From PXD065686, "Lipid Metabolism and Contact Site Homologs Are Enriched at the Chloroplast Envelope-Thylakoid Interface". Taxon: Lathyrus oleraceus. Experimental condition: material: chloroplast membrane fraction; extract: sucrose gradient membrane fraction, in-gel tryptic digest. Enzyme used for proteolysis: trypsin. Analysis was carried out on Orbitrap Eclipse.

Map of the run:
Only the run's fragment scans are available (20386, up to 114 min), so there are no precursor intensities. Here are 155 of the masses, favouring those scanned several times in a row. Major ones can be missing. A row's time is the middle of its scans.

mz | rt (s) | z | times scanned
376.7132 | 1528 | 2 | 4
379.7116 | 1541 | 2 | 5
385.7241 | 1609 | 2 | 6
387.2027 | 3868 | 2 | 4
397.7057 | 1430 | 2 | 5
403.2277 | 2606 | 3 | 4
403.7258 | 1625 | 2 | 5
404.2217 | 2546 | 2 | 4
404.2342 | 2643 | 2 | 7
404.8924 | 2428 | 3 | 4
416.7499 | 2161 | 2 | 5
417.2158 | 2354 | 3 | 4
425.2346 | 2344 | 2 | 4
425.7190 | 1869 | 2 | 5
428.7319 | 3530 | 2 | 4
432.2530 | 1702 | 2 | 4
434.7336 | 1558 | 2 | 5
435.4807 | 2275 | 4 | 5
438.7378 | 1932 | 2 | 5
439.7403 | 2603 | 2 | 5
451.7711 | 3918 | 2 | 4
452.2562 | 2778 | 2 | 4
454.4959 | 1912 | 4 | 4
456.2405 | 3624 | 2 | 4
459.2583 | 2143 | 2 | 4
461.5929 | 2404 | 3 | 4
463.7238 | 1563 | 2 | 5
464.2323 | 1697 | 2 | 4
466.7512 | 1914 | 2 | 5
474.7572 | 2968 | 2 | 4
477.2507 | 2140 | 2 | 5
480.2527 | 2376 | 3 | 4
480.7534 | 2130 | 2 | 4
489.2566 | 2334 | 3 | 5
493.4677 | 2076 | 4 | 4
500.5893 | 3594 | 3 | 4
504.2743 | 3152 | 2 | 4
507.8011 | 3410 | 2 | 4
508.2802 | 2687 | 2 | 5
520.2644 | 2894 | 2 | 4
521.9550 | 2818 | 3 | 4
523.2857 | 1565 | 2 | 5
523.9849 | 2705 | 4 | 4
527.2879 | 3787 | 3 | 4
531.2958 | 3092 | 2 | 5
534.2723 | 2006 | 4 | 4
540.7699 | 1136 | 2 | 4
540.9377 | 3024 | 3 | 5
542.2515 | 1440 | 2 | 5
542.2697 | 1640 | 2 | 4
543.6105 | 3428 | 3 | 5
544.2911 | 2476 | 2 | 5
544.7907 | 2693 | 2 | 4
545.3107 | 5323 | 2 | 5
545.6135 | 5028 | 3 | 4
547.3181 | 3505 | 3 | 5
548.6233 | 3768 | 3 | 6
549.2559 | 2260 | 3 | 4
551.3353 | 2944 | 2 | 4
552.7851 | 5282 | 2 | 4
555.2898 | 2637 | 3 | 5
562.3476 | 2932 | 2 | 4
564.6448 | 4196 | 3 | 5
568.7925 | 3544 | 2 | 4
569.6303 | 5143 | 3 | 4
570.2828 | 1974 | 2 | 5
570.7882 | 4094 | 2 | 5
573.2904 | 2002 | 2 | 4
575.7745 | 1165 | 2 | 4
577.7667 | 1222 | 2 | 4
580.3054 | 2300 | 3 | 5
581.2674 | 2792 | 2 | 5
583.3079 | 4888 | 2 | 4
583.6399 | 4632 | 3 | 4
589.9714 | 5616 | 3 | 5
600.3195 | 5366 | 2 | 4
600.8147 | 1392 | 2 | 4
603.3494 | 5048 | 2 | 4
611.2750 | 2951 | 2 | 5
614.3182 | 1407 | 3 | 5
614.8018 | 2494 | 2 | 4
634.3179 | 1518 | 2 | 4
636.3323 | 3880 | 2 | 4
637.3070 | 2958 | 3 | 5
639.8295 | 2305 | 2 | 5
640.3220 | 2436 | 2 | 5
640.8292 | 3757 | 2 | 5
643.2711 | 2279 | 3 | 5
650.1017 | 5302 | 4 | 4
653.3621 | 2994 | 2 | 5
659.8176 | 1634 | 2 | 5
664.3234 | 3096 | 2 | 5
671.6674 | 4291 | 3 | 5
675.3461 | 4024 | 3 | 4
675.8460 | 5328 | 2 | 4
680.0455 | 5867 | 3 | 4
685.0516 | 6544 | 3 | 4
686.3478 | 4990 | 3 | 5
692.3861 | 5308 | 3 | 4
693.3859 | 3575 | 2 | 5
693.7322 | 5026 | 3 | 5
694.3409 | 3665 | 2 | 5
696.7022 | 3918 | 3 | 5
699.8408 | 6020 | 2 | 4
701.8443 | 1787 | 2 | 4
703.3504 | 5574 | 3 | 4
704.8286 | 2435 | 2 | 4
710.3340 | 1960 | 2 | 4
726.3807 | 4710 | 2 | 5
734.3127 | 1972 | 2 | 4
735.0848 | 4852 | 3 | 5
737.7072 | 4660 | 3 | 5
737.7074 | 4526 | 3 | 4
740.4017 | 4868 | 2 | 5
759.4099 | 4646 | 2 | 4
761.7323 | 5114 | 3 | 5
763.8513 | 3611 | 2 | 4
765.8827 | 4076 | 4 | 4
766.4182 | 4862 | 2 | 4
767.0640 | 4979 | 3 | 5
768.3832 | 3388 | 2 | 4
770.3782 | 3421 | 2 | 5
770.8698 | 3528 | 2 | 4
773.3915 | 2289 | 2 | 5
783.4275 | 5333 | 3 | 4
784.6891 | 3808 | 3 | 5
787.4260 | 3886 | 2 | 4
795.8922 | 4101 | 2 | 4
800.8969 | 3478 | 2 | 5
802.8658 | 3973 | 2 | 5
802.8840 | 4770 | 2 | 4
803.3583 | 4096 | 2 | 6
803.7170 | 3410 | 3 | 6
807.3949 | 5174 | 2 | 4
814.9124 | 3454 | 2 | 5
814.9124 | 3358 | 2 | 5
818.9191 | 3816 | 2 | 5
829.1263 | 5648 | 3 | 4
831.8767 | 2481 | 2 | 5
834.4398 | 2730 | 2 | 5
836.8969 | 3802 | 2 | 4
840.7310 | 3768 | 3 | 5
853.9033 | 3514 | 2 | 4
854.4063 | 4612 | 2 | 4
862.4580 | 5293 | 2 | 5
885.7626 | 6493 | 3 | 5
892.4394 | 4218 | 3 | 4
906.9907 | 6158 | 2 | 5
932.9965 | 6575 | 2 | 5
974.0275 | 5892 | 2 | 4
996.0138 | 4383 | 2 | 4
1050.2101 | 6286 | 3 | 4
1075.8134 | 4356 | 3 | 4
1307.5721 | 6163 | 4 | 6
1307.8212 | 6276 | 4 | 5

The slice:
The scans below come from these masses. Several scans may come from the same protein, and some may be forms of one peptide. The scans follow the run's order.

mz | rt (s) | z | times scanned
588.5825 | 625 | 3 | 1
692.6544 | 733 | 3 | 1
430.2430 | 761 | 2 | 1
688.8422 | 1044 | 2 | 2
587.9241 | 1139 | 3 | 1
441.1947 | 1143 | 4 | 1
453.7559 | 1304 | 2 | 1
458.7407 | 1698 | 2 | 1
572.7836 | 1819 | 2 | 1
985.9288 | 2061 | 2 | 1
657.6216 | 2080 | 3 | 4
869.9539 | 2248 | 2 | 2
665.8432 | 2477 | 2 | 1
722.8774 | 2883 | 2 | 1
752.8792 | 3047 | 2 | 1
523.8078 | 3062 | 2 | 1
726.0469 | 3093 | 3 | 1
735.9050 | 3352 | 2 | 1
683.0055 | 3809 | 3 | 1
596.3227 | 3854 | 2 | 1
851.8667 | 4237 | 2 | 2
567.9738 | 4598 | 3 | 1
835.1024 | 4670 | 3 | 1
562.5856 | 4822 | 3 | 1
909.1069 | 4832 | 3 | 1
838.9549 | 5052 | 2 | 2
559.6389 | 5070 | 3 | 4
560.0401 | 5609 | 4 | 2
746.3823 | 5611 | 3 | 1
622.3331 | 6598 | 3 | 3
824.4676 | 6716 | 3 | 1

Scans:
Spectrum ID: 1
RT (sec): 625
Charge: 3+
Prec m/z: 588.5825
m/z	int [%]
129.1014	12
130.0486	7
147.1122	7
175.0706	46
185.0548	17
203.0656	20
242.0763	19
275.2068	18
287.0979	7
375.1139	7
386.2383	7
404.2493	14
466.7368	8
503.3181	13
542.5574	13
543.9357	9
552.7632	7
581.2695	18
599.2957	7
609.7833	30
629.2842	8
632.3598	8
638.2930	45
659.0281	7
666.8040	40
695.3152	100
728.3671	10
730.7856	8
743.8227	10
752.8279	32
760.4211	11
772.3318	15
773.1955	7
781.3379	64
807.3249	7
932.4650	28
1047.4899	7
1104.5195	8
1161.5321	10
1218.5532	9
Peak annotations: 129.1014 = y1-H2O | 147.1122 = y1 | 175.0706 = a2 | 185.0548 = b2-H2O | 203.0656 = b2 | 242.0763 = b3-H2O | 275.2068 = y2 | 287.0979 = internal GDGG | 375.1139 = b4 | 386.2383 = y3-H2O | 404.2493 = y3 | 466.7368 = y8(2+) | 503.3181 = y4 | 552.7632 = y10(2+) | 581.2695 = y11(2+) | 609.7833 = y12(2+) | 629.2842 = y13-H2O(2+) | 632.3598 = y5 | 638.2930 = y13(2+) | 666.8040 = y14(2+) | 695.3152 = y15(2+) | 743.8227 = y16-H2O(2+) | 752.8279 = y16(2+) | 760.4211 = y6 | 772.3318 = y17-H2O(2+) | 781.3379 = y17(2+) | 932.4650 = y8 | 1047.4899 = y9 | 1104.5195 = y10 | 1161.5321 = y11 | 1218.5532 = y12
Assignment: DSGDGGGGGGDGDQEVEKK, probability 99%
Source protein: signal peptidase I (KIW84_070406, A0A9D4ZUE7)

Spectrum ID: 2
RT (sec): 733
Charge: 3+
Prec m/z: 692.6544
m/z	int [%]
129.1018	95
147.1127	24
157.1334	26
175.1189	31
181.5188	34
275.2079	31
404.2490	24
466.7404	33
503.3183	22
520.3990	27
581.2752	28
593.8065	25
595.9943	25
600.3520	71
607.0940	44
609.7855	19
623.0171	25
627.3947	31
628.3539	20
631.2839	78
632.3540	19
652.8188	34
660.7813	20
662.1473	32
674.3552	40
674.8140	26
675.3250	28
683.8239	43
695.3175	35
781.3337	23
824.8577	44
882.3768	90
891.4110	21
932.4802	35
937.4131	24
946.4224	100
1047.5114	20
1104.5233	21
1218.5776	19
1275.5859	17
Against scan 1, the neutral mass is about 312.22 Da heavier. The peaks in common include that scan's y8(2+), y9, y10, y11(2+), y12, y12(2+), y15(2+) and y17(2+).
Peak annotations: 129.1018 = y1-H2O | 147.1127 = y1 | 157.1334 = a2 | 275.2079 = y2 | 404.2490 = y3 | 466.7404 = y8(2+) | 503.3183 = y4 | 581.2752 = y11(2+) | 609.7855 = y12(2+) | 631.2839 = y20(3+) | 632.3540 = y5 | 695.3175 = y15(2+) | 781.3337 = y17(2+) | 824.8577 = y18(2+) | 882.3768 = y19(2+) | 932.4802 = y8 | 937.4131 = y20-H2O(2+) | 946.4224 = y20(2+) | 1047.5114 = y9 | 1104.5233 = y10 | 1218.5776 = y12 | 1275.5859 = y13
Assignment: ALKDSGDGGGGGGDGDQEVEKK, probability 99%
Source protein: signal peptidase I (KIW84_070406, A0A9D4ZUE7)

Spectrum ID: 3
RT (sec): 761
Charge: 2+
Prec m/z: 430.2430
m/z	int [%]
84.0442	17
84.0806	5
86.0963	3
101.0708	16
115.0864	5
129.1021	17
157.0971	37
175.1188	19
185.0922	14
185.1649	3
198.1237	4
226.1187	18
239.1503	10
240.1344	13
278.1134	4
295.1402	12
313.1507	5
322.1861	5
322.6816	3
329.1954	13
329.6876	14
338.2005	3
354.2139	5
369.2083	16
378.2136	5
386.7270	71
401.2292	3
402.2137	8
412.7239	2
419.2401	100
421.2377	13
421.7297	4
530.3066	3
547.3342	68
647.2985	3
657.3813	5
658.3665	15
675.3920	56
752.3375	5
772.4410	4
Peak annotations: 84.0442 = Q-NH3 immonium | 84.0806 = K-NH3 immonium | 101.0708 = Q immonium | 157.0971 = a2 | 175.1188 = y1 | 185.0922 = b2 | 198.1237 = internal PQ-CO | 226.1187 = internal PQ | 295.1402 = b3-H2O | 313.1507 = b3 | 322.1861 = y2 | 329.6876 = y5-NH3(2+) | 338.2005 = y5(2+) | 354.2139 = internal PQK | 378.2136 = y6-NH3(2+) | 386.7270 = y6(2+) | 401.2292 = y3-H2O | 402.2137 = y3-NH3 | 419.2401 = y3 | 421.2377 = p-H2O(2+) | 421.7297 = p-NH3(2+) | 530.3066 = y4-NH3 | 547.3342 = y4 | 658.3665 = y5-NH3 | 675.3920 = y5 | 772.4410 = y6
Assignment: SPQKPFR, probability 99%
Source protein: Chromophore lyase CRL, chloroplastic (KIW84_051812, A0A9D4WL17)

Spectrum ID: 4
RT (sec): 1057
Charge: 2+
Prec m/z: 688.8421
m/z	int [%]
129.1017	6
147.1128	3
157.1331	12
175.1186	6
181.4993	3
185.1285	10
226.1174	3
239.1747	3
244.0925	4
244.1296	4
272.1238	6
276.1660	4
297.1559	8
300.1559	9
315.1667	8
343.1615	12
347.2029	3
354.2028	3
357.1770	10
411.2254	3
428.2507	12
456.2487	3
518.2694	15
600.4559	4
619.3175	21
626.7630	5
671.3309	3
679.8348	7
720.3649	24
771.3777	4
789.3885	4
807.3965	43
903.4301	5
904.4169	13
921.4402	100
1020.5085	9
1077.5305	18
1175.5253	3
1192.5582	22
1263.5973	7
Peak annotations: 157.1331 = a2 | 175.1186 = y1 | 185.1285 = b2 | 244.0925 = internal ADG | 272.1238 = internal DGV | 276.1660 = y2 | 300.1559 = b3 | 343.1615 = internal ADGV | 347.2029 = y3 | 357.1770 = b4 | 428.2507 = a5 | 456.2487 = b5 | 518.2694 = y5 | 619.3175 = y6 | 679.8348 = p-H2O(2+) | 720.3649 = y7 | 789.3885 = y8-H2O | 807.3965 = y8 | 903.4301 = y9-H2O | 904.4169 = y9-NH3 | 921.4402 = y9 | 1020.5085 = y10 | 1077.5305 = y11 | 1175.5253 = y12-NH3 | 1192.5582 = y12 | 1263.5973 = y13
Assignment: IADGVNSTTGNATR, probability 99%
Source protein: Thylakoid lumenal 15 kDa protein 1, chloroplastic (KIW84_053625, A0A9D4WT81)

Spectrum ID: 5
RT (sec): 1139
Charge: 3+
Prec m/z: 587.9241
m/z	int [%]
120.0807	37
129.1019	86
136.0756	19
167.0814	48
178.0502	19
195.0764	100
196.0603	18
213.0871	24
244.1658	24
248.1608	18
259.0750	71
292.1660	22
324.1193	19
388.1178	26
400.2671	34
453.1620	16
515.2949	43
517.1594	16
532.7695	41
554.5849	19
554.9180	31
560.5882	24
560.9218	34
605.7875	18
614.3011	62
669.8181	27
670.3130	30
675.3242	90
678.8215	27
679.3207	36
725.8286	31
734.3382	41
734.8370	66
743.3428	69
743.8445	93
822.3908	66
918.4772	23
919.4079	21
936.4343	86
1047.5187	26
Peak annotations: 120.0807 = F immonium | 129.1019 = y1-H2O | 136.0756 = Y immonium | 213.0871 = b2-CH4SO | 244.1658 = y2 | 259.0750 = b2-H2O | 292.1660 = internal YK | 388.1178 = b3-H2O | 400.2671 = y3 | 515.2949 = y4 | 517.1594 = b4-H2O | 532.7695 = y8(2+) | 605.7875 = y9-NH3(2+) | 614.3011 = y9(2+) | 669.8181 = y10-H2O(2+) | 670.3130 = y10-NH3(2+) | 675.3242 = y5 | 678.8215 = y10(2+) | 679.3207 = y10(2+) 13C | 734.3382 = y11-H2O(2+) | 734.8370 = y11-NH3(2+) | 743.3428 = y11(2+) | 743.8445 = y11(2+) 13C | 822.3908 = y6 | 919.4079 = y7-NH3 | 936.4343 = y7
Assignment: EM(ox)EEYKNFC(cam)DRPK, probability 99%
Source protein: Chromophore lyase CRL, chloroplastic (KIW84_051812, A0A9D4WL17)

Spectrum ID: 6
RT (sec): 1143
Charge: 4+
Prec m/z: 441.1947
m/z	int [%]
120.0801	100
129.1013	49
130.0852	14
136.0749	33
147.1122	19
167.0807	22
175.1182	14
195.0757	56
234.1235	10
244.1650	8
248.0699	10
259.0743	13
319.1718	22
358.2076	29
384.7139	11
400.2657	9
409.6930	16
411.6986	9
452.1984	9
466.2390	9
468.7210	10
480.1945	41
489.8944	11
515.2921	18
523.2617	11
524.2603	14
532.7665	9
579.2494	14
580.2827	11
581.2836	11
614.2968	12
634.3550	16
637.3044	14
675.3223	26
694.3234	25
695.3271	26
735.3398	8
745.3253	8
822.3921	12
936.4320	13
Same neutral mass as scan 5, at another charge and at about the same time. The peaks in common include that scan's y2, y3, y4, y5, y6, y7, y8(2+) and y9(2+).
Peak annotations: 120.0801 = F immonium | 129.1013 = y1-H2O | 130.0852 = y1-NH3 | 136.0749 = Y immonium | 147.1122 = y1 | 244.1650 = y2 | 259.0743 = b2-H2O | 400.2657 = y3 | 411.6986 = y6(2+) | 468.7210 = y7(2+) | 515.2921 = y4 | 532.7665 = y8(2+) | 614.2968 = y9(2+) | 675.3223 = y5 | 822.3921 = y6 | 936.4320 = y7
Assignment: EM(ox)EEYKNFC(cam)DRPK, probability 99%
Source protein: Chromophore lyase CRL, chloroplastic (KIW84_051812, A0A9D4WL17)
Looks chimeric with: HGGGGGGFGGGGFGSR (3+), giving 175.1182 = y1 | 319.1718 = y3 | 466.2390 = y4 | 480.1945 = b7 | 523.2617 = y5 | 580.2827 = y6 | 637.3044 = y7 | 694.3234 = y8

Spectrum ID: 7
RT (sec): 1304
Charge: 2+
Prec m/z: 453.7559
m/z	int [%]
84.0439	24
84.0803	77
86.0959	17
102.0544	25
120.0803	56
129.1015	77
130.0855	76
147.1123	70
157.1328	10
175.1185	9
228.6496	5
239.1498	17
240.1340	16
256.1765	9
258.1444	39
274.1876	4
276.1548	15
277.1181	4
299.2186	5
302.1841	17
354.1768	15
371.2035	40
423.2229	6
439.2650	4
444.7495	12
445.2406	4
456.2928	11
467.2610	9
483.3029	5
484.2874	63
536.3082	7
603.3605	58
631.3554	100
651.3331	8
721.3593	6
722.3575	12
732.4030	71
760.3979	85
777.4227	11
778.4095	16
Peak annotations: 84.0439 = E-H2O immonium | 84.0803 = K-NH3 immonium | 86.0959 = L/I immonium | 102.0544 = E immonium | 120.0803 = F immonium | 129.1015 = y1-H2O | 130.0855 = y1-NH3 | 147.1123 = y1 | 239.1498 = b2-NH3 | 256.1765 = b2 | 258.1444 = y2-H2O | 276.1548 = y2 | 277.1181 = internal FE | 354.1768 = b3-NH3 | 371.2035 = b3 | 423.2229 = y3 | 444.7495 = p-H2O(2+) | 445.2406 = p-NH3(2+) | 456.2928 = a4 | 467.2610 = b4-NH3 | 484.2874 = b4 | 536.3082 = y4 | 603.3605 = a5 | 631.3554 = b5 | 651.3331 = y5 | 732.4030 = a6 | 760.3979 = b6
Assignment: VRDLFEK, probability 99%
Source protein: AAA+ ATPase domain-containing protein (KIW84_050337, A0A9D5A987)

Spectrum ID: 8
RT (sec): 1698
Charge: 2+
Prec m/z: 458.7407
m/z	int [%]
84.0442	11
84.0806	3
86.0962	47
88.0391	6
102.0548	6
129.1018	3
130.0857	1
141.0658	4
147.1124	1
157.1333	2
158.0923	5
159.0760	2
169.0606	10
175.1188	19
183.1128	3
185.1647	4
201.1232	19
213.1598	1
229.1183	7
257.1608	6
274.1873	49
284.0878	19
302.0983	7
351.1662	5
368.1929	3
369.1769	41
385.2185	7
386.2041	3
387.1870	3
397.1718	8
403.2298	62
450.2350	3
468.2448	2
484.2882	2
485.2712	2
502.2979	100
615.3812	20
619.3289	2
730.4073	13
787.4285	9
Peak annotations: 84.0442 = E-H2O immonium | 86.0962 = L/I immonium | 88.0391 = D immonium | 102.0548 = a1 | 158.0923 = y1-NH3 | 159.0760 = a2 | 169.0606 = b2-H2O | 175.1188 = y1 | 185.1647 = internal IV-CO | 201.1232 = internal DI-CO | 213.1598 = internal IV | 229.1183 = internal DI | 257.1608 = y2-NH3 | 274.1873 = y2 | 284.0878 = b3-H2O | 302.0983 = b3 | 385.2185 = y3-H2O | 386.2041 = y3-NH3 | 397.1718 = b4-H2O | 403.2298 = y3 | 484.2882 = y4-H2O | 485.2712 = y4-NH3 | 502.2979 = y4 | 615.3812 = y5 | 730.4073 = y6 | 787.4285 = y7
Assignment: EGDIVEVR, probability 99%
Source protein: signal peptidase I (KIW84_070406, A0A9D4ZUE7)

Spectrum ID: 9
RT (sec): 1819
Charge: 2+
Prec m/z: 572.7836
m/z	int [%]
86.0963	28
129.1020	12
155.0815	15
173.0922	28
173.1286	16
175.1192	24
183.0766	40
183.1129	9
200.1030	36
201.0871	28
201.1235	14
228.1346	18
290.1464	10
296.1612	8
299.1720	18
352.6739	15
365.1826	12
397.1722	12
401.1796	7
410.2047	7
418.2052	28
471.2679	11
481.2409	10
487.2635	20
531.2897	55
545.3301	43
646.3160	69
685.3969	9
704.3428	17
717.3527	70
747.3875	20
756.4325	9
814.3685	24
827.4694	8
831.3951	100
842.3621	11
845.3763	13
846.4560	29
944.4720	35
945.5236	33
Peak annotations: 86.0963 = L/I immonium | 173.0922 = a2 | 175.1192 = y1 | 183.0766 = b2-H2O | 201.0871 = b2 | 228.1346 = internal LN | 290.1464 = y2 | 296.1612 = b3-H2O | 299.1720 = internal ALN | 401.1796 = y3-NH3 | 410.2047 = b4-H2O | 418.2052 = y3 | 481.2409 = b5-H2O | 531.2897 = y4 | 646.3160 = y5 | 717.3527 = y6 | 814.3685 = y7-NH3 | 831.3951 = y7 | 944.4720 = y8
Assignment: EALNADIQDR, probability 99%
Source protein: Uncharacterized protein (KIW84_043748, A0A9D4XEH0)

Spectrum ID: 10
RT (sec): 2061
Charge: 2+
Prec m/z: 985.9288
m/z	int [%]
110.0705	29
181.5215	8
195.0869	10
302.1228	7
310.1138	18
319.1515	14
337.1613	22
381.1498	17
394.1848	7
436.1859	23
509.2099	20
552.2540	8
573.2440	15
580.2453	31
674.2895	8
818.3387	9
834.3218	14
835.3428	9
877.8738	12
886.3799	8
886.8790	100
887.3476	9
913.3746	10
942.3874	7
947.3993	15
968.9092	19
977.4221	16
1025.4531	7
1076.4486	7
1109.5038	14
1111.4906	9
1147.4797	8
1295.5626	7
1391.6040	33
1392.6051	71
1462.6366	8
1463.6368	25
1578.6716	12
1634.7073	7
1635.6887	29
Peak annotations: 110.0705 = H immonium | 195.0869 = internal HG | 310.1138 = internal HGD | 319.1515 = b3-H2O | 337.1613 = b3 | 381.1498 = internal HGDA | 394.1848 = b4 | 436.1859 = y3 | 509.2099 = b5 | 552.2540 = a6 | 573.2440 = y4 | 580.2453 = b6 | 674.2895 = y5 | 834.3218 = y6 | 877.8738 = y15-NH3(2+) | 886.3799 = y15(2+) | 947.3993 = y7 | 977.4221 = p-NH3(2+) | 1076.4486 = y8 | 1147.4797 = y9 | 1391.6040 = y11 | 1462.6366 = y12 | 1634.7073 = y14
Assignment: AQHGDAPFAELC(cam)THC(cam)EK, probability 99%
Source protein: Carbonic anhydrase, chloroplastic (P17067)

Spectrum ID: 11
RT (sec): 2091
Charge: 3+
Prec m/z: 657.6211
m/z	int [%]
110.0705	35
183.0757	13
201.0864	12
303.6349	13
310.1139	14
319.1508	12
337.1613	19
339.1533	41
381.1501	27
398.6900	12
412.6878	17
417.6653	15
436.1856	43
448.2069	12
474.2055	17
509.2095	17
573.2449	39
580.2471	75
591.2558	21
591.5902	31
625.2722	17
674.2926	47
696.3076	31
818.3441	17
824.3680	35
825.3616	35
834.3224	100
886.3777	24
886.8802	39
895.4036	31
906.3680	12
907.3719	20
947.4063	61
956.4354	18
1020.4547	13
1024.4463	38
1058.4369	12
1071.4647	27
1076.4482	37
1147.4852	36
Same neutral mass as scan 10, in a different charge state. Recurring here: scan 10's y3, y4, y5, y6, y7, y8, y9 and y15(2+).
Peak annotations: 110.0705 = H immonium | 183.0757 = b2-NH3 | 201.0864 = internal AE | 310.1139 = internal HGD | 319.1508 = b3-H2O | 337.1613 = b3 | 339.1533 = b7(2+) | 381.1501 = internal HGDA | 412.6878 = b8(2+) | 417.6653 = y6(2+) | 436.1856 = y3 | 448.2069 = b9(2+) | 474.2055 = y7(2+) | 509.2095 = b5 | 573.2449 = y4 | 580.2471 = b6 | 591.2558 = y15(3+) | 591.5902 = y15(3+) 13C | 674.2926 = y5 | 696.3076 = y11(2+) | 824.3680 = b8 | 834.3224 = y6 | 886.3777 = y15(2+) | 886.8802 = y15(2+) 13C | 895.4036 = b9 | 947.4063 = y7 | 1024.4463 = b10 | 1058.4369 = y8-H2O | 1076.4482 = y8 | 1147.4852 = y9
Assignment: AQHGDAPFAELC(cam)THC(cam)EK, probability 99%
Source protein: Carbonic anhydrase, chloroplastic (P17067)

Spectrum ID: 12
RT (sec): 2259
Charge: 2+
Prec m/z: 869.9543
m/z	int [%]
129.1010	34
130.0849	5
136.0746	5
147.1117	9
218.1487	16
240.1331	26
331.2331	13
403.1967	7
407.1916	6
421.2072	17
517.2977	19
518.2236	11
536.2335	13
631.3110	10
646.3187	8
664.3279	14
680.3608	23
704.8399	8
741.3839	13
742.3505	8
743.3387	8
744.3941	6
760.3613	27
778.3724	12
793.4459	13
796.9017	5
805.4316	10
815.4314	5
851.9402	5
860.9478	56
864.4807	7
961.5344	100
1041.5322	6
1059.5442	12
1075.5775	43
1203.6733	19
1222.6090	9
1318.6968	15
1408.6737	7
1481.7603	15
Peak annotations: 129.1010 = y1-H2O | 130.0849 = y1-NH3 | 136.0746 = Y immonium | 147.1117 = y1 | 218.1487 = y2 | 240.1331 = b2-H2O | 331.2331 = y3 | 403.1967 = b3-H2O | 407.1916 = internal KYD | 421.2072 = b3 | 517.2977 = y5 | 518.2236 = b4-H2O | 536.2335 = b4 | 631.3110 = b11-H2O(2+) | 646.3187 = b5-H2O | 664.3279 = b5 | 680.3608 = y6 | 704.8399 = b12(2+) | 741.3839 = y13(2+) | 760.3613 = b6-H2O | 778.3724 = b6 | 793.4459 = y7 | 796.9017 = b14(2+) | 805.4316 = y14(2+) | 860.9478 = p-H2O(2+) | 864.4807 = y8 | 961.5344 = y9 | 1041.5322 = b9-H2O | 1059.5442 = b9 | 1075.5775 = y10 | 1203.6733 = y11 | 1222.6090 = b10 | 1318.6968 = y12 | 1408.6737 = b12 | 1481.7603 = y13
Assignment: EKYDKNPALYGELAK, probability 99%
Source protein: Carbonic anhydrase, chloroplastic (P17067)

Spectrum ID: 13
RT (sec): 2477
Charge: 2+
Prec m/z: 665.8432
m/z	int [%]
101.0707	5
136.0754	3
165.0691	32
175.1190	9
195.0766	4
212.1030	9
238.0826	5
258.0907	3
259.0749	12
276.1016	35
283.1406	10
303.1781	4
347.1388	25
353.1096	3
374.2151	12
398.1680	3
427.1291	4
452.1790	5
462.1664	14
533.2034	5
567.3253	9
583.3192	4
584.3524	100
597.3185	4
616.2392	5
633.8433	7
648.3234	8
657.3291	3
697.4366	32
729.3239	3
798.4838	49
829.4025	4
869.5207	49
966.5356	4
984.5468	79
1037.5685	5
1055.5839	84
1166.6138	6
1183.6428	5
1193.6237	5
Peak annotations: 101.0707 = Q immonium | 175.1190 = y1 | 212.1030 = b2-CH4SO | 258.0907 = b2-H2O | 259.0749 = b2-NH3 | 276.1016 = b2 | 283.1406 = b3-CH4SO | 303.1781 = y2 | 347.1388 = b3 | 374.2151 = y3 | 398.1680 = b4-CH4SO | 462.1664 = b4 | 533.2034 = b5 | 567.3253 = y5-NH3 | 583.3192 = y11-H2O(2+) | 584.3524 = y5 | 616.2392 = b6-H2O | 633.8433 = p-CH4SO(2+) | 657.3291 = p-NH3(2+) | 697.4366 = y6 | 729.3239 = b7-H2O | 798.4838 = y7 | 869.5207 = y8 | 966.5356 = y9-H2O | 984.5468 = y9 | 1037.5685 = y10-H2O | 1055.5839 = y10 | 1166.6138 = y11-NH3 | 1183.6428 = y11
Assignment: M(ox)QADATLPIAQR, probability 99%
Source protein: Uncharacterized protein (KIW84_071829, A0A9D4ZU85)

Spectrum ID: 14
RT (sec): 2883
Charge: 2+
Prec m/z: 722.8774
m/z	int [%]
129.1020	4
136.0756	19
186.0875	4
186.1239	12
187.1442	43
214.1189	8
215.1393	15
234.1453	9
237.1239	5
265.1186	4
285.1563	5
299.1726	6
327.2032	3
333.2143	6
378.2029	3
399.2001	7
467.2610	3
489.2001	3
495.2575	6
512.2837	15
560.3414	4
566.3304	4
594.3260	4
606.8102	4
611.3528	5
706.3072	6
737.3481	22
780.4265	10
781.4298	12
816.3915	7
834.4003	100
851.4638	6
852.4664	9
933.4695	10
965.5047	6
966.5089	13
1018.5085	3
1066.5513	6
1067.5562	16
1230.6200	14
Peak annotations: nothing assigned
Assignment: unassigned

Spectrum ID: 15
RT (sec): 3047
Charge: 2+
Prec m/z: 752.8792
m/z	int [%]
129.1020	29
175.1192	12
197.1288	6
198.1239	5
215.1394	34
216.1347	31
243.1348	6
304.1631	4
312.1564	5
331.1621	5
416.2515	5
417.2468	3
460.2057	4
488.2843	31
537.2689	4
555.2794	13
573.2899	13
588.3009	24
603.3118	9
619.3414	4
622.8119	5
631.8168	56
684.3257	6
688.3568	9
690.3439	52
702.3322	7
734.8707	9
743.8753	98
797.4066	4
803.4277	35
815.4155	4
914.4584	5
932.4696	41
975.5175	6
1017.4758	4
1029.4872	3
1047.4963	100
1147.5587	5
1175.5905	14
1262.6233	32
Peak annotations: 175.1192 = y1 | 198.1239 = internal SK-H2O | 215.1394 = a2 | 216.1347 = internal SK | 243.1348 = b2 | 304.1631 = y2 | 312.1564 = b3-H2O | 331.1621 = internal SKD | 417.2468 = y3 | 460.2057 = internal SKDE | 488.2843 = y4 | 555.2794 = b5-H2O | 573.2899 = b5 | 588.3009 = y10(2+) | 603.3118 = y5 | 622.8119 = y11-H2O(2+) | 631.8168 = y11(2+) | 684.3257 = b6-H2O | 688.3568 = y12(2+) | 690.3439 = y6 | 702.3322 = b6 | 743.8753 = p-H2O(2+) | 797.4066 = b7-H2O | 803.4277 = y7 | 815.4155 = b7 | 914.4584 = y8-H2O | 932.4696 = y8 | 1017.4758 = b9 | 1029.4872 = y9-H2O | 1047.4963 = y9 | 1175.5905 = y10 | 1262.6233 = y11
Assignment: EISKDEISDALER, probability 99%
Source protein: AAA+ ATPase domain-containing protein (KIW84_050337, A0A9D5A987)

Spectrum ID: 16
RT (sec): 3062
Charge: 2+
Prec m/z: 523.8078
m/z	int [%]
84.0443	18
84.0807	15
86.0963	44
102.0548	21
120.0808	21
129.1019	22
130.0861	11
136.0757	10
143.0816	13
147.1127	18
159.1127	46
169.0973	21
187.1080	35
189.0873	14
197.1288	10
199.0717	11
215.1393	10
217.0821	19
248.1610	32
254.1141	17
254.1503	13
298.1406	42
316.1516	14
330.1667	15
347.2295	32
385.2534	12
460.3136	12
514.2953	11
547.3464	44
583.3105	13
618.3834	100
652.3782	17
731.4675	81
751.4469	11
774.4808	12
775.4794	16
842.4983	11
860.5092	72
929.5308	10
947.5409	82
Peak annotations: 84.0443 = E-H2O immonium | 84.0807 = K-NH3 immonium | 86.0963 = L/I immonium | 102.0548 = E immonium | 129.1019 = y1-H2O | 130.0861 = y1-NH3 | 147.1127 = y1 | 159.1127 = a2 | 169.0973 = b2-H2O | 187.1080 = b2 | 189.0873 = internal SE-CO | 199.0717 = internal SE-H2O | 217.0821 = internal SE | 248.1610 = y2 | 298.1406 = b3-H2O | 316.1516 = b3 | 330.1667 = internal SEL | 347.2295 = y3 | 460.3136 = y4 | 547.3464 = y5 | 618.3834 = y6 | 731.4675 = y7 | 842.4983 = y8-H2O | 860.5092 = y8 | 929.5308 = y9-H2O | 947.5409 = y9
Assignment: VSELASIVTK, probability 99%
Source protein: UDP-sulfoquinovose synthase (KIW84_032577, A0A9D5AYW1)

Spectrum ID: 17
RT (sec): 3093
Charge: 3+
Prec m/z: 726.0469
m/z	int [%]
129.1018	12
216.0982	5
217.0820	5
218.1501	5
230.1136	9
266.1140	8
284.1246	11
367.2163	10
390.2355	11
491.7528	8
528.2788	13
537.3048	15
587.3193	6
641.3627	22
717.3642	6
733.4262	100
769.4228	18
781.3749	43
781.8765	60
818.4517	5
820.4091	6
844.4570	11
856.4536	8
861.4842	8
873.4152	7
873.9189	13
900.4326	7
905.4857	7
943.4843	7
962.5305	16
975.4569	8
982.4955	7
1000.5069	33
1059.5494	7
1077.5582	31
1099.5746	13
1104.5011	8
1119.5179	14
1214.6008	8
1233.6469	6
Peak annotations: 129.1018 = y1-H2O | 216.0982 = internal QS | 217.0820 = internal DT | 218.1501 = y2 | 230.1136 = internal TQ | 367.2163 = y7(2+) | 390.2355 = y4 | 491.7528 = b10-H2O(2+) | 528.2788 = b5 | 537.3048 = y5 | 587.3193 = internal PVFTAA | 641.3627 = b6 | 733.4262 = y7 | 769.4228 = b7 | 844.4570 = y8-NH3 | 856.4536 = b8 | 861.4842 = y8 | 943.4843 = b9 | 962.5305 = y9 | 982.4955 = b10-H2O | 1000.5069 = b10 | 1059.5494 = y10-H2O | 1077.5582 = y10 | 1099.5746 = b11 | 1214.6008 = b12 | 1233.6469 = y12
Assignment: KAQEALQSSGVDTQPVFTAAK, probability 99%
Source protein: Rhodanese domain-containing protein (KIW84_041506, A0A9D5ARN7)

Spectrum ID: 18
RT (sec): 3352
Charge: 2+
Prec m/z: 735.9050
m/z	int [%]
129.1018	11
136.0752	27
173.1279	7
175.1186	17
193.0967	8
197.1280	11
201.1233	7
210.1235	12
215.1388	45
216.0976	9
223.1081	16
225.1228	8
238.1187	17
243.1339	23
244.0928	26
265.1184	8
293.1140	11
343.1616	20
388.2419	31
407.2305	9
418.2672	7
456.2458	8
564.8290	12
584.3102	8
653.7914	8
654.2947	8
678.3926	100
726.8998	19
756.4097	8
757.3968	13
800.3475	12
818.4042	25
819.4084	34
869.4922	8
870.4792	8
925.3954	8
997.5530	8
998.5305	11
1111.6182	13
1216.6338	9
Peak annotations: 175.1186 = y1 | 197.1280 = internal LT-H2O | 215.1388 = internal LT | 216.0976 = a3 | 244.0928 = b3 | 343.1616 = b4 | 388.2419 = y3 | 456.2458 = b5 | 564.8290 = y10(2+) | 584.3102 = b6 | 678.3926 = y13(2+) | 726.8998 = p-H2O(2+) | 756.4097 = y7-H2O | 757.3968 = y7-NH3 | 869.4922 = y8-H2O | 870.4792 = y8-NH3 | 997.5530 = y9-H2O | 998.5305 = y9-NH3 | 1111.6182 = y10-NH3
Assignment: DGAVLQLTAVDGRR, probability 99%
Source protein: AAA+ ATPase domain-containing protein (KIW84_050337, A0A9D5A987)

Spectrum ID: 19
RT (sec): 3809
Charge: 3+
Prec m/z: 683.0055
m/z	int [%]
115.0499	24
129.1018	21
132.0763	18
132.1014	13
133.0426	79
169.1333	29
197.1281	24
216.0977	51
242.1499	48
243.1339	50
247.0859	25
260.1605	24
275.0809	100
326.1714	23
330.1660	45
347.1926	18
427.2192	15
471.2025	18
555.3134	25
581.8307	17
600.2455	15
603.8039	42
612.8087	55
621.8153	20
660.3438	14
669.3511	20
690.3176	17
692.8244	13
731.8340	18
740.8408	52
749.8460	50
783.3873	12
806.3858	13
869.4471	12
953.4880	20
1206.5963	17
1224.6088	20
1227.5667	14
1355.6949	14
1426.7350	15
Peak annotations: 115.0499 = b2 | 132.1014 = y1 | 133.0426 = C(cam) immonium | 242.1499 = y2-H2O | 243.1339 = y2-NH3 | 247.0859 = a3 | 260.1605 = y2 | 275.0809 = b3 | 326.1714 = internal PVE | 330.1660 = y3-NH3 | 347.1926 = y3 | 427.2192 = internal PVET | 471.2025 = b5 | 555.3134 = internal PVETK | 600.2455 = b6 | 749.8460 = b15-H2O(2+) | 806.3858 = b16-H2O(2+) | 1227.5667 = b12
Assignment: GGC(cam)PVETKPETASTTLASQL, probability 90%
Source protein: signal peptidase I (KIW84_070406, A0A9D4ZUE7)

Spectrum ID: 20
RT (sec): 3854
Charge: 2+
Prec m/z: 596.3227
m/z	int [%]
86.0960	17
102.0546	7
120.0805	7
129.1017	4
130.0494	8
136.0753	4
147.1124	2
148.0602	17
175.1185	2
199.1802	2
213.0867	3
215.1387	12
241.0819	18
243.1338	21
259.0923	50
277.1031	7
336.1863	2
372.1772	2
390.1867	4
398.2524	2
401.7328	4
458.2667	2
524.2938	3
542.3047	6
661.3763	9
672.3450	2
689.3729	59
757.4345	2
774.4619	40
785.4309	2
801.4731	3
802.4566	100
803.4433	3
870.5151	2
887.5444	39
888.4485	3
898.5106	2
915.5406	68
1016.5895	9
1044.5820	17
Peak annotations: 86.0960 = L/I immonium | 102.0546 = E immonium | 120.0805 = F immonium | 130.0494 = y1-H2O | 148.0602 = y1 | 215.1387 = internal LE-CO | 243.1338 = internal LE | 259.0923 = y2-H2O | 277.1031 = y2 | 336.1863 = b6-H2O(2+) | 372.1772 = y3-H2O | 390.1867 = y3 | 398.2524 = b3 | 401.7328 = b7(2+) | 524.2938 = b5-H2O | 542.3047 = b5 | 661.3763 = a6 | 672.3450 = b6-NH3 | 689.3729 = b6 | 774.4619 = a7 | 785.4309 = b7-NH3 | 802.4566 = b7 | 887.5444 = a8 | 898.5106 = b8-NH3 | 915.5406 = b8 | 1016.5895 = a9 | 1044.5820 = b9
Assignment: RIQGSFILEE, probability 99%
Source protein: Chromophore lyase CRL, chloroplastic (KIW84_051812, A0A9D4WL17)

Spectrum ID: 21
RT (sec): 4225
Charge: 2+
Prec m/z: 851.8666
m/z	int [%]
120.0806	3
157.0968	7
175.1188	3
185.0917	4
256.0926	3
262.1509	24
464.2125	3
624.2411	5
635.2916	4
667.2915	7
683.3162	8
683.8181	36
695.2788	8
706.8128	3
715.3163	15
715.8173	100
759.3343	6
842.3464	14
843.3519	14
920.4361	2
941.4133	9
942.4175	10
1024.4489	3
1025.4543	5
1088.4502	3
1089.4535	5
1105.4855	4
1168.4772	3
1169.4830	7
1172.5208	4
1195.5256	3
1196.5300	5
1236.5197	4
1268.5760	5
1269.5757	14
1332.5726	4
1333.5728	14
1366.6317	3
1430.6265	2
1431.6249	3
Peak annotations: 120.0806 = F immonium | 175.1188 = y1 | 256.0926 = b3-H2O | 262.1509 = y2 | 464.2125 = y4 | 624.2411 = y5 | 683.3162 = y12-CH4SO(2+) | 695.2788 = y6 | 715.3163 = y12(2+) | 842.3464 = y7 | 843.3519 = p-NH3(2+) | 941.4133 = y8 | 942.4175 = y8 13C | 1024.4489 = y9-CH4SO | 1088.4502 = y9 | 1268.5760 = y11-CH4SO | 1332.5726 = y11
Assignment: GQ(deam)SPPFM(ox)VFAC(cam)SDSR, probability 50%; alternatively something unlisted, probability 50%
Source protein: Carbonic anhydrase, chloroplastic (P17067), if the peptide is right

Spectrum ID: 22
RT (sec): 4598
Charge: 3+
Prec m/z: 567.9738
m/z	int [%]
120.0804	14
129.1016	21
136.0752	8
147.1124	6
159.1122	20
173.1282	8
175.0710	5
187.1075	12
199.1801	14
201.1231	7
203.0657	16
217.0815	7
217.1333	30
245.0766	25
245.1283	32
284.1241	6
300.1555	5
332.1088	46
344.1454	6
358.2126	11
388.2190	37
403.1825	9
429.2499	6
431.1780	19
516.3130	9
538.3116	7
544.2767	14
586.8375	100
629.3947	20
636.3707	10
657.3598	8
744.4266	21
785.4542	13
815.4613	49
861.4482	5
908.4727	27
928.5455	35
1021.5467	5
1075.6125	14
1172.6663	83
Peak annotations: 120.0804 = F immonium | 129.1016 = y1-H2O | 147.1124 = y1 | 159.1122 = a2 | 175.0710 = internal SD-CO | 187.1075 = b2 | 203.0657 = internal SD | 217.0815 = internal DE-CO | 217.1333 = internal PF-CO | 245.0766 = internal DE | 245.1283 = internal PF | 284.1241 = b3-H2O | 300.1555 = internal IAD | 332.1088 = internal SDE | 344.1454 = internal DEV | 358.2126 = internal PFI | 388.2190 = y4 | 403.1825 = a4 | 429.2499 = internal PFIA | 431.1780 = b4 | 516.3130 = y5 | 538.3116 = y10(2+) | 544.2767 = internal PFIAD | 586.8375 = y11(2+) | 629.3947 = y6 | 636.3707 = y12(2+) | 657.3598 = internal PFIADL | 744.4266 = y7 | 815.4613 = y8 | 928.5455 = y9 | 1075.6125 = y10 | 1172.6663 = y11
Assignment: VSDEVPFIADLKPSGK, probability 99%
Source protein: dihydroxy-acid dehydratase (KIW84_014941, A0A9D5BNY2)

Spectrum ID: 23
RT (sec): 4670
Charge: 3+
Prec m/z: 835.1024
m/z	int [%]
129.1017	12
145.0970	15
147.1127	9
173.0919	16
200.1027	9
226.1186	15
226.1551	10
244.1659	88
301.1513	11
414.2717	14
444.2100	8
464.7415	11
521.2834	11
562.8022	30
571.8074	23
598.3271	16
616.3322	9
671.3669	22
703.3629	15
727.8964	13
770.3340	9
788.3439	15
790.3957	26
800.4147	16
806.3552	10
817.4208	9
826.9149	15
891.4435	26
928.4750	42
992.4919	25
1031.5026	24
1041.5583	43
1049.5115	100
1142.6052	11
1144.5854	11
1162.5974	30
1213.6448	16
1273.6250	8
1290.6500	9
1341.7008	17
Peak annotations: 129.1017 = y1-H2O | 145.0970 = a2 | 147.1127 = y1 | 173.0919 = b2 | 200.1027 = internal AQ | 226.1186 = b3-H2O | 226.1551 = y2-H2O | 244.1659 = y2 | 301.1513 = internal TAQ | 414.2717 = y4 | 444.2100 = b5 | 464.7415 = b9(2+) | 521.2834 = b10(2+) | 562.8022 = b11-H2O(2+) | 571.8074 = b11(2+) | 616.3322 = y6 | 671.3669 = b7 | 703.3629 = y7 | 727.8964 = b14(2+) | 790.3957 = y8 | 800.4147 = b8 | 891.4435 = y9 | 928.4750 = b9 | 992.4919 = y10 | 1031.5026 = y11-H2O | 1041.5583 = b10 | 1049.5115 = y11 | 1142.6052 = b11 | 1144.5854 = y12-H2O | 1162.5974 = y12 | 1213.6448 = b12 | 1273.6250 = y13-NH3 | 1290.6500 = y13 | 1341.7008 = b13
Assignment: ATAAEKVEQITAQLGTTSSSDGIPK, probability 99%
Source protein: Carbonic anhydrase, chloroplastic (P17067)

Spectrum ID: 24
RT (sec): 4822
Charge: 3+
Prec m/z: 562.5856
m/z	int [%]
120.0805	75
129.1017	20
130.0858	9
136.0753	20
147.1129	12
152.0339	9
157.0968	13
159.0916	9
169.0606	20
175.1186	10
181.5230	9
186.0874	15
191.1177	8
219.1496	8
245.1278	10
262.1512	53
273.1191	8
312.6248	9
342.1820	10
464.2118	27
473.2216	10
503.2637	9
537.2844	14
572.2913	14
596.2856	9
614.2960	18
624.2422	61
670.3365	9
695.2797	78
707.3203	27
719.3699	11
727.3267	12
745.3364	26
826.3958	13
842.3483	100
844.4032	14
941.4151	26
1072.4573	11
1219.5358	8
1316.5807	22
Peak annotations: 120.0805 = F immonium | 169.0606 = b2-NH3 | 175.1186 = y1 | 186.0874 = b2 | 245.1278 = a3 | 262.1512 = y2 | 273.1191 = b3 | 312.6248 = y5(2+) | 342.1820 = internal PPF | 464.2118 = y4 | 473.2216 = internal PPFM | 572.2913 = internal PPFMV | 596.2856 = b6-H2O | 614.2960 = b6 | 624.2422 = y5 | 695.2797 = y6 | 707.3203 = y12(2+) | 727.3267 = b7-H2O | 745.3364 = b7 | 826.3958 = b8-H2O | 842.3483 = y7 | 844.4032 = b8 | 941.4151 = y8 | 1072.4573 = y9 | 1219.5358 = y10 | 1316.5807 = y11
Assignment: GQSPPFMVFAC(cam)SDSR, probability 99%
Source protein: Carbonic anhydrase, chloroplastic (P17067)

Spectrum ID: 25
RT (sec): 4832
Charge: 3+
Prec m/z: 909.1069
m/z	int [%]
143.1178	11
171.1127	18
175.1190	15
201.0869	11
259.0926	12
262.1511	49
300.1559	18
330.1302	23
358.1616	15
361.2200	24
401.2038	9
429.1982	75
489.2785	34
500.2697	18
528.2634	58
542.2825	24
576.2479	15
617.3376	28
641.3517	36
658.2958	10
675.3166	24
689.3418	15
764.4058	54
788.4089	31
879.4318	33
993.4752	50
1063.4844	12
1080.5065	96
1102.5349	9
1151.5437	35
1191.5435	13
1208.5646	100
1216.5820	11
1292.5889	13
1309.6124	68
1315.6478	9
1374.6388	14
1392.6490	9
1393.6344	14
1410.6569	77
Peak annotations: 143.1178 = a2 | 171.1127 = b2 | 175.1190 = y1 | 201.0869 = internal AE | 259.0926 = internal EE | 262.1511 = y2 | 300.1559 = b3 | 330.1302 = internal AEE | 358.1616 = internal EEV | 361.2200 = y3 | 401.2038 = a4 | 429.1982 = b4 | 489.2785 = y4 | 500.2697 = a5 | 528.2634 = b5 | 617.3376 = y5 | 641.3517 = b6 | 764.4058 = y6 | 879.4318 = y7 | 993.4752 = y8 | 1063.4844 = y9-NH3 | 1080.5065 = y9 | 1102.5349 = b10 | 1151.5437 = y10 | 1191.5435 = y11-NH3 | 1208.5646 = y11 | 1216.5820 = b11 | 1292.5889 = y12-NH3 | 1309.6124 = y12 | 1315.6478 = b12 | 1392.6490 = y13-H2O | 1393.6344 = y13-NH3 | 1410.6569 = y13
Assignment: VAEEVIFGQENVTTGASNDFQQVSR, probability 99%
Source protein: AAA+ ATPase domain-containing protein (KIW84_050337, A0A9D5A987)

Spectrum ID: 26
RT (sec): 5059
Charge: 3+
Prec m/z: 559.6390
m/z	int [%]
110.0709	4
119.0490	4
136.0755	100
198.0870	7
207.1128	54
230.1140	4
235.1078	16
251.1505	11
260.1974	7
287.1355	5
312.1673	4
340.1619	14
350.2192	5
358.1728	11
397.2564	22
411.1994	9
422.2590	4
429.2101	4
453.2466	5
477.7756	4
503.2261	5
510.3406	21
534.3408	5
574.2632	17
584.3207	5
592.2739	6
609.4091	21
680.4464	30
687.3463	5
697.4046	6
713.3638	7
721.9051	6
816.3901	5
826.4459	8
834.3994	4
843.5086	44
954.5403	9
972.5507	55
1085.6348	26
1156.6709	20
Peak annotations: 110.0709 = H immonium | 136.0755 = Y immonium | 207.1128 = a2 | 230.1140 = internal AGT | 235.1078 = b2 | 251.1505 = internal LH | 260.1974 = y2 | 287.1355 = internal AGTG | 350.2192 = internal VLH | 397.2564 = y3 | 422.2590 = y7(2+) | 477.7756 = y8-H2O(2+) | 503.2261 = b6-H2O | 510.3406 = y4 | 574.2632 = b7-H2O | 592.2739 = b7 | 609.4091 = y5 | 680.4464 = y6 | 687.3463 = b8-H2O | 721.9051 = y14(2+) | 816.3901 = b9-H2O | 834.3994 = b9 | 843.5086 = y7 | 954.5403 = y8-H2O | 972.5507 = y8 | 1085.6348 = y9 | 1156.6709 = y10
Assignment: YAGTGAAIEYAVLHLK, probability 99%
Source protein: Carbonic anhydrase, chloroplastic (P17067)

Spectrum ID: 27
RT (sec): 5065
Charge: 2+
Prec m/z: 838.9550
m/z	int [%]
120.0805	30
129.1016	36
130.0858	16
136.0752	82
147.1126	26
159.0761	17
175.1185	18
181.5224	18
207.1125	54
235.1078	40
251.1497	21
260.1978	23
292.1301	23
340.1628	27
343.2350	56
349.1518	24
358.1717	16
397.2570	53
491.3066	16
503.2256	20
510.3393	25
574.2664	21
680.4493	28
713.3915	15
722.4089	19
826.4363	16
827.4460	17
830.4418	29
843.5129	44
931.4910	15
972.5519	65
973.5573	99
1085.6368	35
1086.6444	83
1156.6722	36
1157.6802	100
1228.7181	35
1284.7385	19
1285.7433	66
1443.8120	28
Same neutral mass as scan 26, at another charge and at about the same time. The peaks in common include that scan's y2, y3, y4, y6, y7, y8, y9 and y10.
Peak annotations: 129.1016 = y1-H2O | 130.0858 = y1-NH3 | 136.0752 = Y immonium | 147.1126 = y1 | 159.0761 = internal GT | 207.1125 = a2 | 235.1078 = b2 | 251.1497 = internal LH | 260.1978 = y2 | 292.1301 = b3 | 397.2570 = y3 | 503.2256 = b6-H2O | 510.3393 = y4 | 574.2664 = b7-H2O | 680.4493 = y6 | 713.3915 = y14-NH3(2+) | 830.4418 = p-NH3(2+) | 843.5129 = y7 | 972.5519 = y8 | 1085.6368 = y9 | 1156.6722 = y10 | 1284.7385 = y12
Assignment: YAGTGAAIEYAVLHLK, probability 99%
Source protein: Carbonic anhydrase, chloroplastic (P17067)

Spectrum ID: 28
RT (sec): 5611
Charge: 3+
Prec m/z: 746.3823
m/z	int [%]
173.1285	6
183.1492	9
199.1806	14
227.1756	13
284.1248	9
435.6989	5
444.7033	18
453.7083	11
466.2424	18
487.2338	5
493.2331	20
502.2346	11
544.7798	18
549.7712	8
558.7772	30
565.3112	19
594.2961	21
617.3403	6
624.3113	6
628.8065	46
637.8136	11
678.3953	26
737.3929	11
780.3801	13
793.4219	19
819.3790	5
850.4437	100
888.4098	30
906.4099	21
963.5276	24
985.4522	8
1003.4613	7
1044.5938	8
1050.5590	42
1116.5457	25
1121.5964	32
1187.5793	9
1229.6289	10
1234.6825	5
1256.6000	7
Peak annotations: 284.1248 = b3-H2O | 444.7033 = b9-H2O(2+) | 453.7083 = b9(2+) | 466.2424 = y4 | 493.2331 = b10-H2O(2+) | 502.2346 = b10(2+) | 549.7712 = b11-H2O(2+) | 558.7772 = b11(2+) | 565.3112 = y5 | 594.2961 = b12(2+) | 628.8065 = b13-H2O(2+) | 637.8136 = b13(2+) | 678.3953 = y6 | 780.3801 = b16(2+) | 793.4219 = y7 | 819.3790 = b8 | 850.4437 = y8 | 906.4099 = b9 | 963.5276 = y9 | 985.4522 = b10-H2O | 1003.4613 = b10 | 1050.5590 = y10 | 1116.5457 = b11 | 1121.5964 = y11 | 1187.5793 = b12 | 1234.6825 = y12 | 1256.6000 = b13-H2O
Assignment: DSVVHGHSSPLASLGDLVFGSR, probability 99%
Source protein: Maltose excess protein 1 (KIW84_075003, A0A9D4VSV7)

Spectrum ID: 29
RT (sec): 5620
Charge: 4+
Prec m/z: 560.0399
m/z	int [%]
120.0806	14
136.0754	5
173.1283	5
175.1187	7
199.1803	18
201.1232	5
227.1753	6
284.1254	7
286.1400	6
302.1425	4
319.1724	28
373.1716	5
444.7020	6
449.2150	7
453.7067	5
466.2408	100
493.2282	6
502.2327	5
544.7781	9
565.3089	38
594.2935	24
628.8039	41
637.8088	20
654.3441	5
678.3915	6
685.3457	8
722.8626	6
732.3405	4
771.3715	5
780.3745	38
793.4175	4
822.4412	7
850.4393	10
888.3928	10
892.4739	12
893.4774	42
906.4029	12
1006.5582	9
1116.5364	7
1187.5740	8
Same neutral mass as scan 28, at another charge and at about the same time. The peaks in common include scan 28's b12(2+), b13(2+), b16(2+), y4, y5, y6, y7 and y8.
Peak annotations: 120.0806 = F immonium | 173.1283 = internal SL-CO | 175.1187 = y1 | 201.1232 = internal SL | 284.1254 = b3-H2O | 286.1400 = internal LGD | 302.1425 = y3-NH3 | 319.1724 = y3 | 373.1716 = internal SLGD | 444.7020 = b9-H2O(2+) | 449.2150 = y4-NH3 | 453.7067 = b9(2+) | 466.2408 = y4 | 493.2282 = b10-H2O(2+) | 502.2327 = b10(2+) | 565.3089 = y5 | 594.2935 = b12(2+) | 628.8039 = b13-H2O(2+) | 637.8088 = b13(2+) | 678.3915 = y6 | 685.3457 = b14-H2O(2+) | 722.8626 = b15(2+) | 732.3405 = b7 | 771.3715 = b16-H2O(2+) | 780.3745 = b16(2+) | 793.4175 = y7 | 850.4393 = y8 | 888.3928 = b9-H2O | 906.4029 = b9 | 1116.5364 = b11 | 1187.5740 = b12
Assignment: DSVVHGHSSPLASLGDLVFGSR, probability 99%
Source protein: Maltose excess protein 1 (KIW84_075003, A0A9D4VSV7)

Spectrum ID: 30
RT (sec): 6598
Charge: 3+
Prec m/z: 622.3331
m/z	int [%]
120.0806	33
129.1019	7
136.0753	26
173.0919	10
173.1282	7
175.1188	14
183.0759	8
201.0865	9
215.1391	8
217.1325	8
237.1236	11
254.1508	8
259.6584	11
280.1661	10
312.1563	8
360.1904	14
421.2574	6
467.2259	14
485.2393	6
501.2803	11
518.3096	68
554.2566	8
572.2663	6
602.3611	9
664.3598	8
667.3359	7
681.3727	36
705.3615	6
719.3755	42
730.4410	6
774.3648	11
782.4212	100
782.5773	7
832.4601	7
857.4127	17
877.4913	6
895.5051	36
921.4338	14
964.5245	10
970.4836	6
Peak annotations: 120.0806 = F immonium | 136.0753 = Y immonium | 173.0919 = a2 | 175.1188 = y1 | 183.0759 = b2-H2O | 201.0865 = b2 | 215.1391 = internal LT | 259.6584 = y4(2+) | 421.2574 = y3 | 467.2259 = b5-H2O | 485.2393 = b5 | 501.2803 = y4-NH3 | 518.3096 = y4 | 554.2566 = b6-H2O | 572.2663 = b6 | 667.3359 = b7-H2O | 681.3727 = y5 | 782.4212 = y6 | 857.4127 = b9 | 877.4913 = y7-H2O | 895.5051 = y7 | 970.4836 = b10
Assignment: EAVNASLGN(deam)LLTYPFVR, probability 95%
Source protein: Carbonic anhydrase, chloroplastic (P17067)

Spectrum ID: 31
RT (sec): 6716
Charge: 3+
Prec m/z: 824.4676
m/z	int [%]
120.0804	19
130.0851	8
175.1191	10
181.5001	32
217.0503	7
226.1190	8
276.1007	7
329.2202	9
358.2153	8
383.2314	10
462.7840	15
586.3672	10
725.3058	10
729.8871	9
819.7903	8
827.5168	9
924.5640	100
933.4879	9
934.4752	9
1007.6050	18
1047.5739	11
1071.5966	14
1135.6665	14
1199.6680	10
Peak annotations: 120.0804 = F immonium | 175.1191 = y1 | 226.1190 = internal PQ | 276.1007 = internal QM(ox) | 358.2153 = internal PFL | 462.7840 = y8(2+) | 586.3672 = y5 | 827.5168 = y7 | 924.5640 = y8 | 933.4879 = b9 | 1007.6050 = y9-CH4SO | 1071.5966 = y9 | 1135.6665 = y10-CH4SO | 1199.6680 = y10
Assignment: LSGVANFPFLLLQM(ox)PQILLNAR, probability 90%
Source protein: Maltose excess protein 1 (KIW84_075003, A0A9D4VSV7)

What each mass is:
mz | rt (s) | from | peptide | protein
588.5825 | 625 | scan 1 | DSGDGGGGGGDGDQEVEKK | signal peptidase I (A0A9D4ZUE7)
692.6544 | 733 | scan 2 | ALKDSGDGGGGGGDGDQEVEKK | signal peptidase I (A0A9D4ZUE7)
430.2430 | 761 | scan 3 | SPQKPFR | Chromophore lyase CRL, chloroplastic (A0A9D4WL17)
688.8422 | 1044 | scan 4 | IADGVNSTTGNATR | Thylakoid lumenal 15 kDa protein 1, chloroplastic (A0A9D4WT81)
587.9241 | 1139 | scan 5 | EM(ox)EEYKNFC(cam)DRPK | Chromophore lyase CRL, chloroplastic (A0A9D4WL17)
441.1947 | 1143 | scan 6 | EM(ox)EEYKNFC(cam)DRPK | Chromophore lyase CRL, chloroplastic (A0A9D4WL17)
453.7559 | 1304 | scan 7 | VRDLFEK | AAA+ ATPase domain-containing protein (A0A9D5A987)
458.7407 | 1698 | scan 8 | EGDIVEVR | signal peptidase I (A0A9D4ZUE7)
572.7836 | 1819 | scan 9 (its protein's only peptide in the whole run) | EALNADIQDR | Uncharacterized protein (A0A9D4XEH0) (rests on one peptide)
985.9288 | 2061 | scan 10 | AQHGDAPFAELC(cam)THC(cam)EK | Carbonic anhydrase, chloroplastic (P17067)
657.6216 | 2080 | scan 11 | AQHGDAPFAELC(cam)THC(cam)EK | Carbonic anhydrase, chloroplastic (P17067)
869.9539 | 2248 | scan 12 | EKYDKNPALYGELAK | Carbonic anhydrase, chloroplastic (P17067)
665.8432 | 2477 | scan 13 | M(ox)QADATLPIAQR | Uncharacterized protein (A0A9D4ZU85)
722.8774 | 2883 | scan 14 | unlabelled | -
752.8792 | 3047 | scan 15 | EISKDEISDALER | AAA+ ATPase domain-containing protein (A0A9D5A987)
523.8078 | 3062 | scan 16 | VSELASIVTK | UDP-sulfoquinovose synthase (A0A9D5AYW1)
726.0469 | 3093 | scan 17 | KAQEALQSSGVDTQPVFTAAK | Rhodanese domain-containing protein (A0A9D5ARN7)
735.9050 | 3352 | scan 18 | DGAVLQLTAVDGRR | AAA+ ATPase domain-containing protein (A0A9D5A987)
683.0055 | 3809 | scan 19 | GGC(cam)PVETKPETASTTLASQL | signal peptidase I (A0A9D4ZUE7)
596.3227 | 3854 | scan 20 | RIQGSFILEE | Chromophore lyase CRL, chloroplastic (A0A9D4WL17)
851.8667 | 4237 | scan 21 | GQ(deam)SPPFM(ox)VFAC(cam)SDSR (only a guess) | Carbonic anhydrase, chloroplastic (P17067), if the peptide is right
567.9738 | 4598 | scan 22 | VSDEVPFIADLKPSGK | dihydroxy-acid dehydratase (A0A9D5BNY2)
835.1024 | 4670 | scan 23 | ATAAEKVEQITAQLGTTSSSDGIPK | Carbonic anhydrase, chloroplastic (P17067)
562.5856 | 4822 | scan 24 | GQSPPFMVFAC(cam)SDSR | Carbonic anhydrase, chloroplastic (P17067)
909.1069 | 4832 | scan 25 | VAEEVIFGQENVTTGASNDFQQVSR | AAA+ ATPase domain-containing protein (A0A9D5A987)
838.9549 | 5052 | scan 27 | YAGTGAAIEYAVLHLK | Carbonic anhydrase, chloroplastic (P17067)
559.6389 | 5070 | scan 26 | YAGTGAAIEYAVLHLK | Carbonic anhydrase, chloroplastic (P17067)
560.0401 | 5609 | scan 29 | DSVVHGHSSPLASLGDLVFGSR | Maltose excess protein 1 (A0A9D4VSV7)
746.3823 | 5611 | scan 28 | DSVVHGHSSPLASLGDLVFGSR | Maltose excess protein 1 (A0A9D4VSV7)
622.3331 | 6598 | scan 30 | EAVNASLGN(deam)LLTYPFVR | Carbonic anhydrase, chloroplastic (P17067)
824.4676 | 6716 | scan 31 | LSGVANFPFLLLQM(ox)PQILLNAR | Maltose excess protein 1 (A0A9D4VSV7)

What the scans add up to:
- Scans 1, 2, 8 and 19: 4 peptides of signal peptidase I (KIW84_070406, A0A9D4ZUE7). These scans cover residues 83-104, 205-212 and 291-310 of its 310 residues.
- Scans 3, 5, 6 and 20: 3 peptides of Chromophore lyase CRL, chloroplastic (KIW84_051812, A0A9D4WL17). These scans cover residues 94-100, 126-138 and 252-261 of its 261 residues.
- Scans 7, 15, 18 and 25: 4 peptides of AAA+ ATPase domain-containing protein (KIW84_050337, A0A9D5A987). These scans cover residues 155-168, 340-346, 486-498 and 584-608 of its 713 residues.
- Scans 10, 11, 12, 23, 24, 26, 27 and 30: 6 peptides of Carbonic anhydrase, chloroplastic (P17067). These scans cover residues 93-117, 134-163, 195-210 and 258-291 of its 328 residues. Scan 21 may belong here too.
- Scans 28, 29 and 31: 2 peptides of Maltose excess protein 1 (KIW84_075003, A0A9D4VSV7). These scans cover residues 92-113 and 378-399 of its 400 residues.